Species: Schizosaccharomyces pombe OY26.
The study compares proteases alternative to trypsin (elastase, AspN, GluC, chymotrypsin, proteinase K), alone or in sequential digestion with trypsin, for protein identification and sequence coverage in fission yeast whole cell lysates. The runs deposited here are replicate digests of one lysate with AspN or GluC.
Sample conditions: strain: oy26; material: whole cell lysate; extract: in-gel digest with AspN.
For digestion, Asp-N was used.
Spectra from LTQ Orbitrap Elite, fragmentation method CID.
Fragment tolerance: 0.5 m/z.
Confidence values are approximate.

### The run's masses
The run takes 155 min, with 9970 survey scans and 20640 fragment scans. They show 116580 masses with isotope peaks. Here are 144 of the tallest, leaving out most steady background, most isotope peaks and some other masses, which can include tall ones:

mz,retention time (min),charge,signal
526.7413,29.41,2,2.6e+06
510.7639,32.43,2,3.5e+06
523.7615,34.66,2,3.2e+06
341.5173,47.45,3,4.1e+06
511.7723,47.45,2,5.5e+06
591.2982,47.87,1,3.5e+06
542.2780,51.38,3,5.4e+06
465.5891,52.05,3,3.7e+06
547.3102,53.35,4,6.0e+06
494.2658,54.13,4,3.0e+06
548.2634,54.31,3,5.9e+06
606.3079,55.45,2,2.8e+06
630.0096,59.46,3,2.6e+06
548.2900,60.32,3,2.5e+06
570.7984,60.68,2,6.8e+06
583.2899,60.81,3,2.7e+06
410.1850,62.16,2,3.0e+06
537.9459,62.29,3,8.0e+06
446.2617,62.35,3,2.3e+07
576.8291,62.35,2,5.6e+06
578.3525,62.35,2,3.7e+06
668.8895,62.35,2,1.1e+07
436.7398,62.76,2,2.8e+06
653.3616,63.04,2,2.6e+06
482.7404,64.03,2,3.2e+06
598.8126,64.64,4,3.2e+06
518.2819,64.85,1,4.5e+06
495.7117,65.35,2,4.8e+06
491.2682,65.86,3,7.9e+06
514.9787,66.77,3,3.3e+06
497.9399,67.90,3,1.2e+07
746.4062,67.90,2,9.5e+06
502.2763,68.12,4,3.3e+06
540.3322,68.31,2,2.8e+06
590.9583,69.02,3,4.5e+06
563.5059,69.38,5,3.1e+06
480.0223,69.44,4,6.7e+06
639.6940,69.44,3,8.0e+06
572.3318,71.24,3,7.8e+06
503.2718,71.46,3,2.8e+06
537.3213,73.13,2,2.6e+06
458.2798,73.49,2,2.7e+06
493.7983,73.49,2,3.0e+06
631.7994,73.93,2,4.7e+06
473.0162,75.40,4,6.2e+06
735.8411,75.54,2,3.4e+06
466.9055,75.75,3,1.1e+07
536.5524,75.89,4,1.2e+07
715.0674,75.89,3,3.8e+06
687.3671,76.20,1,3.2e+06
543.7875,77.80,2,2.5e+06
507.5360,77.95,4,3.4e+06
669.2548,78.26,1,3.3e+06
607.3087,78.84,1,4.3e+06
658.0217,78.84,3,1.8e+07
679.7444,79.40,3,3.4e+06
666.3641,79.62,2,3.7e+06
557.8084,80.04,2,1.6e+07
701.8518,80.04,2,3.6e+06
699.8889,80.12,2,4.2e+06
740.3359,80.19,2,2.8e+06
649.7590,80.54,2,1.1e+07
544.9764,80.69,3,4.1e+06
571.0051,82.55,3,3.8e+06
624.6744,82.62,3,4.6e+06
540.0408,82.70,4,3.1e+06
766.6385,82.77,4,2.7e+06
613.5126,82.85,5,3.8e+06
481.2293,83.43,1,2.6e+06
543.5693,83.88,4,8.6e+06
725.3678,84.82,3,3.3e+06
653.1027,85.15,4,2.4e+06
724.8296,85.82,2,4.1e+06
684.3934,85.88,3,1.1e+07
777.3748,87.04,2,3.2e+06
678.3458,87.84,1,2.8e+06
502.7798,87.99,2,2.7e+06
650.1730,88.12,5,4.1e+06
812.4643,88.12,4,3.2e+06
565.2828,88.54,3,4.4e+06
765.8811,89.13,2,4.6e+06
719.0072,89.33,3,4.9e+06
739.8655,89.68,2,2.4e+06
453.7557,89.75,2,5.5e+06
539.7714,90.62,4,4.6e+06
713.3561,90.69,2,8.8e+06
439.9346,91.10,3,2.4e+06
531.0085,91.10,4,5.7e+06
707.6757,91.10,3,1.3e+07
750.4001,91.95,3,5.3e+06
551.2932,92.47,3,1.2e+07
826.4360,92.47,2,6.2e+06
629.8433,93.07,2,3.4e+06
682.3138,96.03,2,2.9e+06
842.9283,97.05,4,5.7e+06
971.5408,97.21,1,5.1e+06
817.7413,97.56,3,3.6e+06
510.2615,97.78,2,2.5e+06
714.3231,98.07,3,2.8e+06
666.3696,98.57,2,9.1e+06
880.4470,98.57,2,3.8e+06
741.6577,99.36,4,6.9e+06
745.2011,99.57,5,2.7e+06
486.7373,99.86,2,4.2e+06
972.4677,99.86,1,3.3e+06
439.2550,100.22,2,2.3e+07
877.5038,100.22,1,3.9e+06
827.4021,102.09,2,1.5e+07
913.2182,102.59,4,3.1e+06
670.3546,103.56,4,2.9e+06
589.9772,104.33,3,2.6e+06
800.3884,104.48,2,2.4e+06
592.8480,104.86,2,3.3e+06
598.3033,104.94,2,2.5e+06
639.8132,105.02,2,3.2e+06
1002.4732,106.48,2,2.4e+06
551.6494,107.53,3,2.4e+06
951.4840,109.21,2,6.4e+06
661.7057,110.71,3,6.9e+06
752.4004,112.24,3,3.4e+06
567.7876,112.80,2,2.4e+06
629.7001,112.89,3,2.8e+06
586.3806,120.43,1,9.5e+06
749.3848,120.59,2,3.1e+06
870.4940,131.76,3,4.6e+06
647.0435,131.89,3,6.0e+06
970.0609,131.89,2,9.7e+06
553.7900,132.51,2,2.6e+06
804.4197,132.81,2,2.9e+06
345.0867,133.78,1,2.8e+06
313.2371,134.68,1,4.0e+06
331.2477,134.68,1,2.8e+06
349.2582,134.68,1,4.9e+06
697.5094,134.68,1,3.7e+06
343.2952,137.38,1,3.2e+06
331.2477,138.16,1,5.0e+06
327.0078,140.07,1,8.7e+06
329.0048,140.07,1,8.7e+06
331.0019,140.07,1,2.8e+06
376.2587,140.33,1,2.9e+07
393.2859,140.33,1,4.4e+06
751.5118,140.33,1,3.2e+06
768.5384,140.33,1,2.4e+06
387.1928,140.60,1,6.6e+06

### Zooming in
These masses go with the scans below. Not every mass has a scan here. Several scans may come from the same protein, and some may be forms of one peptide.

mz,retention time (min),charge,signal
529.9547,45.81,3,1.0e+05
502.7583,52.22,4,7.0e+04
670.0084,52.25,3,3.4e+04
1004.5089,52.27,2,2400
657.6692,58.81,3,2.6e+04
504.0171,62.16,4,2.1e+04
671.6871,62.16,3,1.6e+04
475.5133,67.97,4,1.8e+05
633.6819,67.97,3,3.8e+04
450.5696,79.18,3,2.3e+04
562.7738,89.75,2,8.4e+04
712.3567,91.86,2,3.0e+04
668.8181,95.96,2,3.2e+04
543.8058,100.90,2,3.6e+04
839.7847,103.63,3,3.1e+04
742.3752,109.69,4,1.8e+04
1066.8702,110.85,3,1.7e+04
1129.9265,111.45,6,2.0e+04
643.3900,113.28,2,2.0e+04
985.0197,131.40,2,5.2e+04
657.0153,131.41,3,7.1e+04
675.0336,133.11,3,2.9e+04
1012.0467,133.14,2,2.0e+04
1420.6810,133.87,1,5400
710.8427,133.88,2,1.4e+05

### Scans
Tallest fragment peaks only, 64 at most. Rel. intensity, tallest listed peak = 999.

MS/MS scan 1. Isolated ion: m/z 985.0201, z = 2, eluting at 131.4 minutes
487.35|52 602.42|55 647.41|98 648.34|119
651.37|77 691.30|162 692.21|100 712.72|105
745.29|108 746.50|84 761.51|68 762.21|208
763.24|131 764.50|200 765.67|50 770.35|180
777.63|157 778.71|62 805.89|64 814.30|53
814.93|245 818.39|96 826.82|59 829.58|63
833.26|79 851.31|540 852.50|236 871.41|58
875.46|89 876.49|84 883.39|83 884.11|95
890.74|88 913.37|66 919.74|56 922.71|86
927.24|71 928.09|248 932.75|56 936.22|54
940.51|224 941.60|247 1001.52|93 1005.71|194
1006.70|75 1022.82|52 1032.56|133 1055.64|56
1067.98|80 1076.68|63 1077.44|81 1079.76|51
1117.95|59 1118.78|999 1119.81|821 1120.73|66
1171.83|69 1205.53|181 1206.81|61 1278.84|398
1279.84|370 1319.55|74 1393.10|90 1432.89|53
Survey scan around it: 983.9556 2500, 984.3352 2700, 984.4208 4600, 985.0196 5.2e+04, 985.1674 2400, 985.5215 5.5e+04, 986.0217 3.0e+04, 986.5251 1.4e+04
Best match: DILPVLLKLLC(cam)NQDEDA (prob. 99%)
Annotated peaks:
651.37  b6
691.30  y6
764.50  b7
765.67  b7 13C
833.26  y7-H2O
851.31  y7
852.50  y7 13C
940.51  b16++
1005.71  b9
1006.70  b9 13C
1077.44  y9
1118.78  b10
1119.81  b10 13C
1205.53  y10
1278.84  b11
1279.84  b11 13C

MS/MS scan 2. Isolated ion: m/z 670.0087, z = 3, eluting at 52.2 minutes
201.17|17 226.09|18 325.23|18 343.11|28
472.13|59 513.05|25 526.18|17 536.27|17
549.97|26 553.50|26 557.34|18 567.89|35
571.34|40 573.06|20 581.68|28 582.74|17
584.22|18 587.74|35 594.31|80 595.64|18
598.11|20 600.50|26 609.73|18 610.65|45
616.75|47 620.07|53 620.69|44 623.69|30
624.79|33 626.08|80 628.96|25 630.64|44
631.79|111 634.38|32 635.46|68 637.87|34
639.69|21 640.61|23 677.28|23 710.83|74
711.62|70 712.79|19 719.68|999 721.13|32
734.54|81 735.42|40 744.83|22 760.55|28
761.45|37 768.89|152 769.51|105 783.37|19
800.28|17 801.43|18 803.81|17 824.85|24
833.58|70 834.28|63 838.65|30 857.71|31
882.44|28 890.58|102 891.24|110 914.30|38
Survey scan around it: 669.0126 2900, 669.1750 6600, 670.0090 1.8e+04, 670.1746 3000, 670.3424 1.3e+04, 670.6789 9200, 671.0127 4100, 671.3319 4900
Best match: DLNEVPARQNHGFARAAAA (prob. 90%)
Annotated peaks:
343.11  b3
472.13  b4
571.34  b5
594.31  y17+++
631.79  y18+++
635.46  y12++
637.87  b11++
677.28  y7
719.68  y14++
734.54  y8
735.42  y8 13C
768.89  y15++
833.58  y16++
890.58  y17++

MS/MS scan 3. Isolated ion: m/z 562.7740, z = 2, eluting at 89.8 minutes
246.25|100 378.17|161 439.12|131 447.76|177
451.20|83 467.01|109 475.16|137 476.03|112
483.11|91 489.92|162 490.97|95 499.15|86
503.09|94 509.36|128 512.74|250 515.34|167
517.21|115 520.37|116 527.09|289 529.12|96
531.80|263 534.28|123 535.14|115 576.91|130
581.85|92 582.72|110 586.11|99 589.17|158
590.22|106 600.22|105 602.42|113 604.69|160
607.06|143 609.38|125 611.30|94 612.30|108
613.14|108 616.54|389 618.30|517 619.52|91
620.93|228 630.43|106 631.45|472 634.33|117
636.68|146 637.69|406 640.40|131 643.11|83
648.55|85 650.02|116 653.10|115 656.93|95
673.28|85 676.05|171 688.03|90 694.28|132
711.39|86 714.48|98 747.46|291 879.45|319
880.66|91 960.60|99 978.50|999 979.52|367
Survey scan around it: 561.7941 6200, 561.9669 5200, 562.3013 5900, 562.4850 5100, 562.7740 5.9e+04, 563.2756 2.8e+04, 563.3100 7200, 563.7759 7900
Best match: DDFMTRLVQ (prob. 99%)
Annotated peaks:
246.25  y2
378.17  b3
447.76  y7++
515.34  y4
616.54  y5
747.46  y6
879.45  b7
978.50  b8
979.52  b8 13C

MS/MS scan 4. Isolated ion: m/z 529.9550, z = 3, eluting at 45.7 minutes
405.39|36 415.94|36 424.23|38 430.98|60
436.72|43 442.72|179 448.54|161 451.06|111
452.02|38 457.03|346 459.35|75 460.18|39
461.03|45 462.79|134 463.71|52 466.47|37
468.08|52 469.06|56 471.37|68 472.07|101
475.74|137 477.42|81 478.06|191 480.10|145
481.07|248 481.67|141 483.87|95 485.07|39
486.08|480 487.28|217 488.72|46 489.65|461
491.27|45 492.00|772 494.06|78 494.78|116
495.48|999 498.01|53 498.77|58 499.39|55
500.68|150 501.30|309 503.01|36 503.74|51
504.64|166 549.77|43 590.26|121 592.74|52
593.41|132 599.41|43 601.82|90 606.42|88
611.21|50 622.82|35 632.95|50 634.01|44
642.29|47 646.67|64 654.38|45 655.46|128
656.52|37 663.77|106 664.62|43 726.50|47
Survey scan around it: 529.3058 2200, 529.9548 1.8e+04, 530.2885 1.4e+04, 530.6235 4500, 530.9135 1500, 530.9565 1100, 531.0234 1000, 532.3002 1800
Best match: no reliable match

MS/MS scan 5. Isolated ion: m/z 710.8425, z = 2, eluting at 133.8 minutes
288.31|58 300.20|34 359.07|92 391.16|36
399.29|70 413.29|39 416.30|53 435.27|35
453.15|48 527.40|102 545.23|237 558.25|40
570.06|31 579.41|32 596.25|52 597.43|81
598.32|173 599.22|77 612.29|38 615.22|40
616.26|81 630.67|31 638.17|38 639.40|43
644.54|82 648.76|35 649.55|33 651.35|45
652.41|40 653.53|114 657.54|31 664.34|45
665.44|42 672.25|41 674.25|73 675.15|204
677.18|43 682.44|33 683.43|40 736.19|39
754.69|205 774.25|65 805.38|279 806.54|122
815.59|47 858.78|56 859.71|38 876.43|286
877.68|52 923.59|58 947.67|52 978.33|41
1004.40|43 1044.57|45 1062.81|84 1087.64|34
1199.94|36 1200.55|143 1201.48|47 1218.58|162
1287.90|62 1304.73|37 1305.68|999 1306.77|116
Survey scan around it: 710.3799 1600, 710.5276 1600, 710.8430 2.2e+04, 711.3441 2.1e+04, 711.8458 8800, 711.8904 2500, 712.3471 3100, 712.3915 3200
Best match: (ac)-MNAGEFLAQTLSP (prob. 99%)
Annotated peaks:
288.31  b2
359.07  b3
416.30  b4
527.40  y5-H2O or b5-H2O
545.23  b5 or y5
598.32  y6-H2O
599.22  y6-H2O 13C
616.26  y6
664.34  a6
674.25  b6-H2O
675.15  b6-NH3
805.38  b7
806.54  b7 13C
876.43  b8 or y8
1004.40  b9
1044.57  y10-H2O
1062.81  y10
1087.64  b10-H2O
1200.55  b11-H2O
1218.58  b11
1305.68  b12
1306.77  b12 13C

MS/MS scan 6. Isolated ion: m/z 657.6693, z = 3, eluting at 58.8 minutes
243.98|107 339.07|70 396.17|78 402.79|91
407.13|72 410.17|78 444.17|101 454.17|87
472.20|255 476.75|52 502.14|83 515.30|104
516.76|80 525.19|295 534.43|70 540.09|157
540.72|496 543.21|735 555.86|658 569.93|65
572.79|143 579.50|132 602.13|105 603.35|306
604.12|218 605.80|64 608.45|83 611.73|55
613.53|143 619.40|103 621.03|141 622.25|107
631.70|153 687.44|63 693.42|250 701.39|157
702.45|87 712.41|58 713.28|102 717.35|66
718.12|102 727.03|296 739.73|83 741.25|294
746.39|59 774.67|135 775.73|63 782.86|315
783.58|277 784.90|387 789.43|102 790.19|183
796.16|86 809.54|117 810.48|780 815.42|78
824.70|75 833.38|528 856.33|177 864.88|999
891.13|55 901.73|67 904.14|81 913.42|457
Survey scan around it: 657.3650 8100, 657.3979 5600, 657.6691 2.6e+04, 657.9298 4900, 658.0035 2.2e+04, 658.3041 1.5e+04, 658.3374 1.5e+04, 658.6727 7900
Best match: DQYLELEKHNPRSTIQ (prob. 99%)
Annotated peaks:
243.98  b2
407.13  b3
476.75  y8++
540.72  y9++
569.93  b9-H2O++
701.39  y6
702.45  y6 13C
717.35  y12-H2O++
782.86  y13++
815.42  y7
856.33  b14++
864.88  y14++
904.14  b15-H2O++
913.42  b15++

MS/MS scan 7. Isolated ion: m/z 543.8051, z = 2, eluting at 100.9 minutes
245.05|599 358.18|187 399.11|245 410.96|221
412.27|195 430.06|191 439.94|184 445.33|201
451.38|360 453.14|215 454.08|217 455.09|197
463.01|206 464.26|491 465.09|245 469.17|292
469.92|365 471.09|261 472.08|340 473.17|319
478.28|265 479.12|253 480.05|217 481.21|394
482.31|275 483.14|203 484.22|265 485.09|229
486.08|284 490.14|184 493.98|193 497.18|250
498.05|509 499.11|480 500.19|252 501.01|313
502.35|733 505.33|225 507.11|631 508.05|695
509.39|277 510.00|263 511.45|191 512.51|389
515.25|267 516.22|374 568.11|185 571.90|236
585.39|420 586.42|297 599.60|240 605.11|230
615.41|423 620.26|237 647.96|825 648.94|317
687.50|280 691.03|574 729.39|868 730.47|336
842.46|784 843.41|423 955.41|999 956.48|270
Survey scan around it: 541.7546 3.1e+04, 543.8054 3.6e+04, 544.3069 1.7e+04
Best match: DEINLKELL (prob. 90%)
Annotated peaks:
245.05  b2 or y2
358.18  b3
454.08  b4-H2O
472.08  b4
502.35  y4
585.39  b5
615.41  y5
729.39  y6
730.47  y6 13C
842.46  y7
843.41  y7 13C
955.41  b8
956.48  b8 13C

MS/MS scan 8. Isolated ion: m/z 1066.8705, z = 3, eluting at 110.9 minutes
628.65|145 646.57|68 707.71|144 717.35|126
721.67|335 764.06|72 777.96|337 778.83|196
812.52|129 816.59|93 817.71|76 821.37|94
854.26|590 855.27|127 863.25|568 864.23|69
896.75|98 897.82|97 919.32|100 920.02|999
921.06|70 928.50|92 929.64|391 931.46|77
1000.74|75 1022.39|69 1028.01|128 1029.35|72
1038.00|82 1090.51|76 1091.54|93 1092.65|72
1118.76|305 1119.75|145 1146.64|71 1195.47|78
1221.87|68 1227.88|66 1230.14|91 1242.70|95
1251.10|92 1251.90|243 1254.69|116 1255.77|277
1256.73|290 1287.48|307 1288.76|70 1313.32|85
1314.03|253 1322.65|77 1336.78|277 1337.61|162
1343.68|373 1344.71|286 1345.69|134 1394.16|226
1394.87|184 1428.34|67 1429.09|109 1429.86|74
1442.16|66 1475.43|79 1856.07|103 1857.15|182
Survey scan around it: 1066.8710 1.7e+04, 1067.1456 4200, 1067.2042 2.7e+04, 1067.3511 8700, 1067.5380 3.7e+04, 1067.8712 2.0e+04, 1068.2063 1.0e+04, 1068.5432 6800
Best match: (ac)-SVIEIRSYQHWISTIPKSGYLAVDC(cam)YA (prob. 90%)
Annotated peaks:
628.65  b10++
721.67  b11++
777.96  b12++
812.52  b13-H2O++
821.37  b13++
863.25  b14-H2O++
928.50  b15++
929.64  b24+++
1118.76  b9 or y10
1227.88  a10
1230.14  y21++
1251.10  b21++
1255.77  b10
1343.68  y12
1344.71  y12 13C
1394.16  b24++
1856.07  b15

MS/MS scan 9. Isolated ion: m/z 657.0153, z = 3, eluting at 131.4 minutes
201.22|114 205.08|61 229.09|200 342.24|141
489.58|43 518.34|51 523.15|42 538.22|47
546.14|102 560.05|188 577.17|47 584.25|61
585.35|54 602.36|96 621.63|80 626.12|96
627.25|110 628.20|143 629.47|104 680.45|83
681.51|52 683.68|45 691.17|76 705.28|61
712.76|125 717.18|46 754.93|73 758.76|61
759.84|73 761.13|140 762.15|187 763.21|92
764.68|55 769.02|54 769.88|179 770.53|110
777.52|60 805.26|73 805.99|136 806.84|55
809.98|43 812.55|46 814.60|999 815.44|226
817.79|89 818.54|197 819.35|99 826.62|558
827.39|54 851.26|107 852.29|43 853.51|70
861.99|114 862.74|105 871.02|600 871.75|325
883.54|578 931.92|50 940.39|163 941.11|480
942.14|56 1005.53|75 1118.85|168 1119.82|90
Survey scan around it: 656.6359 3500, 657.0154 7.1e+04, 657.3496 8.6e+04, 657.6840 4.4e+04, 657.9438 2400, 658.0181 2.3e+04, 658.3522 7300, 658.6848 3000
Same neutral mass as scan 1, in a different charge state and at about the same time. Shared peaks include that scan's b7, b9, b10, b16++, y6 and y7.
Best match: DILPVLLKLLC(cam)NQDEDA (prob. 99%)
Annotated peaks:
201.22  a2
205.08  y2
229.09  b2
342.24  b3
538.22  b5
560.05  b10++
577.17  y5
691.17  y6
761.13  b13++
764.68  b7
814.60  y14++
818.54  b14++
851.26  y7
852.29  y7 13C
861.99  y15-H2O++
871.02  y15++
940.39  b16++
1005.53  b9
1118.85  b10
1119.82  b10 13C

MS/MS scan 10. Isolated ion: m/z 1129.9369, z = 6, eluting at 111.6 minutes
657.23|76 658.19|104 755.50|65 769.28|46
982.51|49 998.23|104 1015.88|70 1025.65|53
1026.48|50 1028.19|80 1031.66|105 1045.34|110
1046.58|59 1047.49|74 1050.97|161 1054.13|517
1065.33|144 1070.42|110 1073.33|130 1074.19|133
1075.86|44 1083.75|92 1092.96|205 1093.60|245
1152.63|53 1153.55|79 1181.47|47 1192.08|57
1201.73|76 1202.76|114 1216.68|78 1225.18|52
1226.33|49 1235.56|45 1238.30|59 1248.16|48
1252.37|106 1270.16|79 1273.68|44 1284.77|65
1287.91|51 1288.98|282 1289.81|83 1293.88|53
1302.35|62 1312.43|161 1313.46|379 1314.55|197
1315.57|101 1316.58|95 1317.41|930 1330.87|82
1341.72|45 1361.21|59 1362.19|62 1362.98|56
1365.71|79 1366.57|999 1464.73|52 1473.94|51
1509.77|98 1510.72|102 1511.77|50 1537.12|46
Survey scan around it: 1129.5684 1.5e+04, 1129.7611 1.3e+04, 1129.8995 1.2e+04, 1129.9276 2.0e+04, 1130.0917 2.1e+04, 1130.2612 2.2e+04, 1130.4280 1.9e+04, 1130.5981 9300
Best match: unassigned

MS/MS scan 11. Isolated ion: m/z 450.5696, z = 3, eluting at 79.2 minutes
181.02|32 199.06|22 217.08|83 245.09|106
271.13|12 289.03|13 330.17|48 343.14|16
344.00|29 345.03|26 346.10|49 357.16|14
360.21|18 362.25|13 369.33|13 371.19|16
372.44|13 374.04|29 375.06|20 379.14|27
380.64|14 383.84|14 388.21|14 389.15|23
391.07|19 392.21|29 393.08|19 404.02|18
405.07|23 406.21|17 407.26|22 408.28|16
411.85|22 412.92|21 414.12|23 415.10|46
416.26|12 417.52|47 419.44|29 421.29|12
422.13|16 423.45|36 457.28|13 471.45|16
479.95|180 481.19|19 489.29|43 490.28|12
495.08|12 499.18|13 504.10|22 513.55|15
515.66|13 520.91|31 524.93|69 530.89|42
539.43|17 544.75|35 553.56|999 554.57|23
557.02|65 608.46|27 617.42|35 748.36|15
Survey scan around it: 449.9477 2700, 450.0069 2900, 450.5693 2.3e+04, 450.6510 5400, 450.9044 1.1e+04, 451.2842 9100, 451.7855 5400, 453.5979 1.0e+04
Best match: DEFVKELEKNV (prob. 99%)
Annotated peaks:
217.08  a2
245.09  b2
392.21  b3
479.95  y8++
489.29  y4
490.28  y4 13C
553.56  y9++

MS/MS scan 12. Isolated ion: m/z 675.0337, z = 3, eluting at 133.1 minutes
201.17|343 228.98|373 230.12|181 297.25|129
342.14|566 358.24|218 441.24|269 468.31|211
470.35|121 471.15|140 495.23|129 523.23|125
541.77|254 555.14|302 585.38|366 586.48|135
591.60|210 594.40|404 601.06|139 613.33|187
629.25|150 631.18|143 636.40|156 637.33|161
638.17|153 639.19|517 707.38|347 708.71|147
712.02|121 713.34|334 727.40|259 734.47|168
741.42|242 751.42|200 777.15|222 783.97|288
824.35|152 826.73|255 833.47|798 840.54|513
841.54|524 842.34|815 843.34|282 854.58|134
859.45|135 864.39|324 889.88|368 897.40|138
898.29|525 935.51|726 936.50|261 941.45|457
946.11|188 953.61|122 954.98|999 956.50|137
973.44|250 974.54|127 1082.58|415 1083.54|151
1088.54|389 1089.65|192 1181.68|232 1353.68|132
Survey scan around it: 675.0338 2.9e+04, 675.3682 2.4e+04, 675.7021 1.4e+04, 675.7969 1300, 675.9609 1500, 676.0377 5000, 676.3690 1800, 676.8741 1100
Best match: DLIVNPVLAFVEQNIQNP (prob. 99%)
Annotated peaks:
201.17  a2
228.98  b2
342.14  b3
358.24  y3
441.24  b4
468.31  b9++
471.15  y4
541.77  b10++
555.14  b5
585.38  y5
586.48  y5 13C
591.60  b11++
713.34  y6
734.47  b7-NH3
751.42  b7
777.15  b14++
824.35  y7-H2O or b15-H2O++
833.47  b15++
842.34  y7
843.34  y7 13C
864.39  b8
897.40  b16++
935.51  b9
936.50  b9 13C
941.45  y8
954.98  b17++
1082.58  b10
1083.54  b10 13C
1088.54  y9
1089.65  y9 13C
1181.68  b11
1353.68  y12-H2O

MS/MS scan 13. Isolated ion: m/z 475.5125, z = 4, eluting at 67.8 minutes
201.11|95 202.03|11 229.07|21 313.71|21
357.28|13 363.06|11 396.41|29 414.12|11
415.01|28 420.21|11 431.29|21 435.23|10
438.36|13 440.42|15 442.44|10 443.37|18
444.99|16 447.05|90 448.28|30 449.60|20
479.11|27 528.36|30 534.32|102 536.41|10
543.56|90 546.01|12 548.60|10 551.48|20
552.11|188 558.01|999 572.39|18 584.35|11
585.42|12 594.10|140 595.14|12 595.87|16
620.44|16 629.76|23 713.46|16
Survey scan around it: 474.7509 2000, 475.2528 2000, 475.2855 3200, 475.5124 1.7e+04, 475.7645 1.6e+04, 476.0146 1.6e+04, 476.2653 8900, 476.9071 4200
Best match: DLARWATEQVKRQARA (prob. 99%)
Annotated peaks:
201.11  a2
396.41  y10+++
415.01  y7++
479.11  y8++
534.32  y13+++ or y9-H2O++
543.56  y9++
558.01  y14+++
594.10  y10++
629.76  y11++

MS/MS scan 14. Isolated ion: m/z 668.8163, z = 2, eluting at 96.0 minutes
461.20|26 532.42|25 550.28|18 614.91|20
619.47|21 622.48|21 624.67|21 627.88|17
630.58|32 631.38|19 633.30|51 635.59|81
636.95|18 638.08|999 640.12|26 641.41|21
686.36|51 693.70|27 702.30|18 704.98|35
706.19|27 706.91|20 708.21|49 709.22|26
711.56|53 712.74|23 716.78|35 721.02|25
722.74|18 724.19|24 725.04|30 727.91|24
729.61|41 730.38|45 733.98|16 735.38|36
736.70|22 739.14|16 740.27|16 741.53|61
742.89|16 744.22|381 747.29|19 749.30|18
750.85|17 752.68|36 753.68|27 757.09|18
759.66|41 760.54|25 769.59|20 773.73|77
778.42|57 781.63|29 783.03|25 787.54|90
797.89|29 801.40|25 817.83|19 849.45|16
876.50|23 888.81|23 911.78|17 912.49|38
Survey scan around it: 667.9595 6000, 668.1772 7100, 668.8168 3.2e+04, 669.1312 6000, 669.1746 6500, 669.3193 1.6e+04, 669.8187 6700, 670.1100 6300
Best match: DAESFTPTQVIE (prob. 90%)
Annotated peaks:
633.30  b6-H2O
686.36  y6
730.38  b7-H2O
787.54  y7

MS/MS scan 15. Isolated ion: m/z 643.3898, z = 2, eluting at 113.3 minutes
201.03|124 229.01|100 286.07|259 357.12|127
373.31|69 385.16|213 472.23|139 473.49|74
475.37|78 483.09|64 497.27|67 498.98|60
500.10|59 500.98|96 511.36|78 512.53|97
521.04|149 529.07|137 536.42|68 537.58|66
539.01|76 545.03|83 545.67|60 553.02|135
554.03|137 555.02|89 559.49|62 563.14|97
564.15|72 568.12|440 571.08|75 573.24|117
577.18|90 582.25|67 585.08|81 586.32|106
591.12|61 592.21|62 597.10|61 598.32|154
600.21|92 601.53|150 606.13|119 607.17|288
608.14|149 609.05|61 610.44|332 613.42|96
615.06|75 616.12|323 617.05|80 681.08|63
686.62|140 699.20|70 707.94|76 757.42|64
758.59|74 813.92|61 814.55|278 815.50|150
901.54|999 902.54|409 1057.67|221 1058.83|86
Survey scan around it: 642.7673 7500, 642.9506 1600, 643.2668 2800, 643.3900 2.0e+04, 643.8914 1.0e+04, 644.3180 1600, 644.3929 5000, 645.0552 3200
Best match: DLGVSGALTVLLK (prob. 99%)
Annotated peaks:
201.03  a2
229.01  b2
286.07  b3
357.12  a4
373.31  y3
385.16  b4
472.23  b5 or y4
500.98  y10++
511.36  b6-H2O
573.24  y5
582.25  b7-H2O
586.32  y12++
600.21  b7
757.42  y7
814.55  y8
815.50  y8 13C
901.54  y9
902.54  y9 13C
1057.67  y11
1058.83  y11 13C

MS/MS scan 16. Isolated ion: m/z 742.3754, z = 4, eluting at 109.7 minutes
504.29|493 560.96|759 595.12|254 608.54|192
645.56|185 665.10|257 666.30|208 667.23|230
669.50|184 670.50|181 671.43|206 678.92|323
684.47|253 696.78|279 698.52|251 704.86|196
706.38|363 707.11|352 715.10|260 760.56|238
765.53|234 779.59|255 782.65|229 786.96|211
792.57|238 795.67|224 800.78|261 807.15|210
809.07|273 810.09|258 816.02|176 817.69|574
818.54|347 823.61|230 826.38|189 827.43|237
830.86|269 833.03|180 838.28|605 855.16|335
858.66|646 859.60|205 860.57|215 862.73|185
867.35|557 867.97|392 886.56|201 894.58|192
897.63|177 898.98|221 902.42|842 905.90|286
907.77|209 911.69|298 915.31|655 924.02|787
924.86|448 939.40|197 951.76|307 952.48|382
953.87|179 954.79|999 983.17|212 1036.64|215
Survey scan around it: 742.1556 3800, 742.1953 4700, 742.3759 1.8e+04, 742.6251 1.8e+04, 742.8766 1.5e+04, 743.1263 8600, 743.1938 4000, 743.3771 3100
Best match: DIHAVTAANNLLVAALETRMFHENTQS (prob. 90%)
Annotated peaks:
504.29  b10++
560.96  b11++
782.65  y13++
817.69  y14++
867.35  y15++
924.02  y16++
954.79  b26+++

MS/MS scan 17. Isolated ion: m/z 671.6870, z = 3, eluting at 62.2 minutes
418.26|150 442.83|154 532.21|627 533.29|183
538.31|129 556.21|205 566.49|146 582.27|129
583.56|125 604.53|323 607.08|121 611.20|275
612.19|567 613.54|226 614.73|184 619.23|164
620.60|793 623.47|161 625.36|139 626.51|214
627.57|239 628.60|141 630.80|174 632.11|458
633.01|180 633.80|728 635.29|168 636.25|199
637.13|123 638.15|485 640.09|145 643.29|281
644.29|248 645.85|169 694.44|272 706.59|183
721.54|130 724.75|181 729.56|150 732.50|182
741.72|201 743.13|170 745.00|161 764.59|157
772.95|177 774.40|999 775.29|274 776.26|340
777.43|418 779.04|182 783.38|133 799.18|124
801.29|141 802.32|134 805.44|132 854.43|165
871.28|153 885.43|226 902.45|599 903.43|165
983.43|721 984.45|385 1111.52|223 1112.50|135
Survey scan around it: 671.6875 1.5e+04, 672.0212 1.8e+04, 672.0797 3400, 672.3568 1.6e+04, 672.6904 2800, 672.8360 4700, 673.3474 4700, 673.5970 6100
Best match: DANVRLNAEKQLENAART (prob. 90%)
Annotated peaks:
418.26  y4
532.21  y5
533.29  y5 13C
556.21  b5 or b10++
620.60  b11++
632.11  b17+++
643.29  y6-H2O
729.56  y13++
732.50  b13-H2O++
774.40  y7
775.29  y7 13C
783.38  b7
854.43  b8
885.43  y8-NH3
902.45  y8
903.43  y8 13C
983.43  b9
984.45  b9 13C
1111.52  b10
1112.50  b10 13C

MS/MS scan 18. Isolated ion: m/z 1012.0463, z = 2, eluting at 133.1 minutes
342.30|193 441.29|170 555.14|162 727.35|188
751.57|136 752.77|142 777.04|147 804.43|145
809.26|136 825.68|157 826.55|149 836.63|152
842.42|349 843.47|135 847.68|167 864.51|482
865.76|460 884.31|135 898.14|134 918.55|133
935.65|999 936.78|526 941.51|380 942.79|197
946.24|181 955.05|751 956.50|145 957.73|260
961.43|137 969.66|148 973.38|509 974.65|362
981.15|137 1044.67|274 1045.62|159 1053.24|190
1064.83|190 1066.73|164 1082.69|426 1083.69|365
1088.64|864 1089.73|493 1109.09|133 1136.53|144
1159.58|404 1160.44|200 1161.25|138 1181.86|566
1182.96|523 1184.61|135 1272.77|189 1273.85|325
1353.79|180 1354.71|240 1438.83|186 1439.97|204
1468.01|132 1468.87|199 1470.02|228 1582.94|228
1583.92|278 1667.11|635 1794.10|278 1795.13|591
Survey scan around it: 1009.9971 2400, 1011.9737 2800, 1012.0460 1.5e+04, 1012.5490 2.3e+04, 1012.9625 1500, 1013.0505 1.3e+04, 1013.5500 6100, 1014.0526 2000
Same neutral mass as scan 12, at another charge and at about the same time. The peaks in common include that scan's b7, b8, b9, b10, b11, y7, y8 and y9.
Best match: DLIVNPVLAFVEQNIQNP (prob. 99%)
Annotated peaks:
342.30  b3
441.29  b4
751.57  b7
836.63  a8
842.42  y7
843.47  y7 13C
847.68  b8-NH3
864.51  b8
918.55  b9-NH3
935.65  b9
936.78  b9 13C
941.51  y8
1082.69  b10
1083.69  b10 13C
1088.64  y9
1089.73  y9 13C
1159.58  y10
1160.44  y10 13C
1181.86  b11
1182.96  b11 13C
1272.77  y11
1353.79  y12-H2O
1354.71  y12-NH3
1438.83  b13
1439.97  b13 13C
1468.87  y13
1470.02  y13 13C
1582.94  y14
1583.92  y14 13C
1794.10  b16
1795.13  y16

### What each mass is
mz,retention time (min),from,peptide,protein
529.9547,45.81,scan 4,unknown,-
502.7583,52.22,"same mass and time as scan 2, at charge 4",DLNEVPARQNHGFARAAAA,kap95
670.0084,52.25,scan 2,DLNEVPARQNHGFARAAAA,kap95
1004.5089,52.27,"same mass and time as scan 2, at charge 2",DLNEVPARQNHGFARAAAA,kap95
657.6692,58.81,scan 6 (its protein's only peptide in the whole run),DQYLELEKHNPRSTIQ,spn1 (rests on one peptide)
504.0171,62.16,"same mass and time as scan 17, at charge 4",DANVRLNAEKQLENAART,kap95
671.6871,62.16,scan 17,DANVRLNAEKQLENAART,kap95
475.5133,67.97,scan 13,DLARWATEQVKRQARA,kap95
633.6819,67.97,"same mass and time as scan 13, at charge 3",DLARWATEQVKRQARA,kap95
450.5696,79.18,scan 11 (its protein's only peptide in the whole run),DEFVKELEKNV,tim11 (rests on one peptide)
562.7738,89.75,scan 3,DDFMTRLVQ,kap95
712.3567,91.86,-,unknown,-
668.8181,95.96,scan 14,DAESFTPTQVIE,txl1
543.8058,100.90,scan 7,DEINLKELL,ekc1
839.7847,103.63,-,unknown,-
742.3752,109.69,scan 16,DIHAVTAANNLLVAALETRMFHENTQS,ade9
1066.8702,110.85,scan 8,(ac)-SVIEIRSYQHWISTIPKSGYLAVDC(cam)YA,txl1
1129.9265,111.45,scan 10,unknown,-
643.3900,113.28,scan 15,DLGVSGALTVLLK,ade9
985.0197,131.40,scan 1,DILPVLLKLLC(cam)NQDEDA,kap95
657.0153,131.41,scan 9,DILPVLLKLLC(cam)NQDEDA,kap95
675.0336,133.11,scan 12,DLIVNPVLAFVEQNIQNP,kap95
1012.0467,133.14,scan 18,DLIVNPVLAFVEQNIQNP,kap95
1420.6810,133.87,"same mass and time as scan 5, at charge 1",(ac)-MNAGEFLAQTLSP,kap95
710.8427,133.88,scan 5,(ac)-MNAGEFLAQTLSP,kap95

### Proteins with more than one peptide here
- Scans 1, 2, 3, 5, 9, 12, 13, 17 and 18: 7 peptides of Importin subunit beta-1 (kap95, O13864). These scans cover residues 1-31, 302-337, 361-378, 681-689 and 848-863 of its 863 residues.
- Scans 8 and 14: 2 peptides of Thioredoxin-like protein 1 (txl1, Q9USR1). These scans cover residues 2-28 and 214-225 of its 290 residues.
- Scans 15 and 16: 2 peptides of C-1-tetrahydrofolate synthase, mitochondrial (ade9, O43007). These scans cover residues 469-495 and 632-644 of its 972 residues.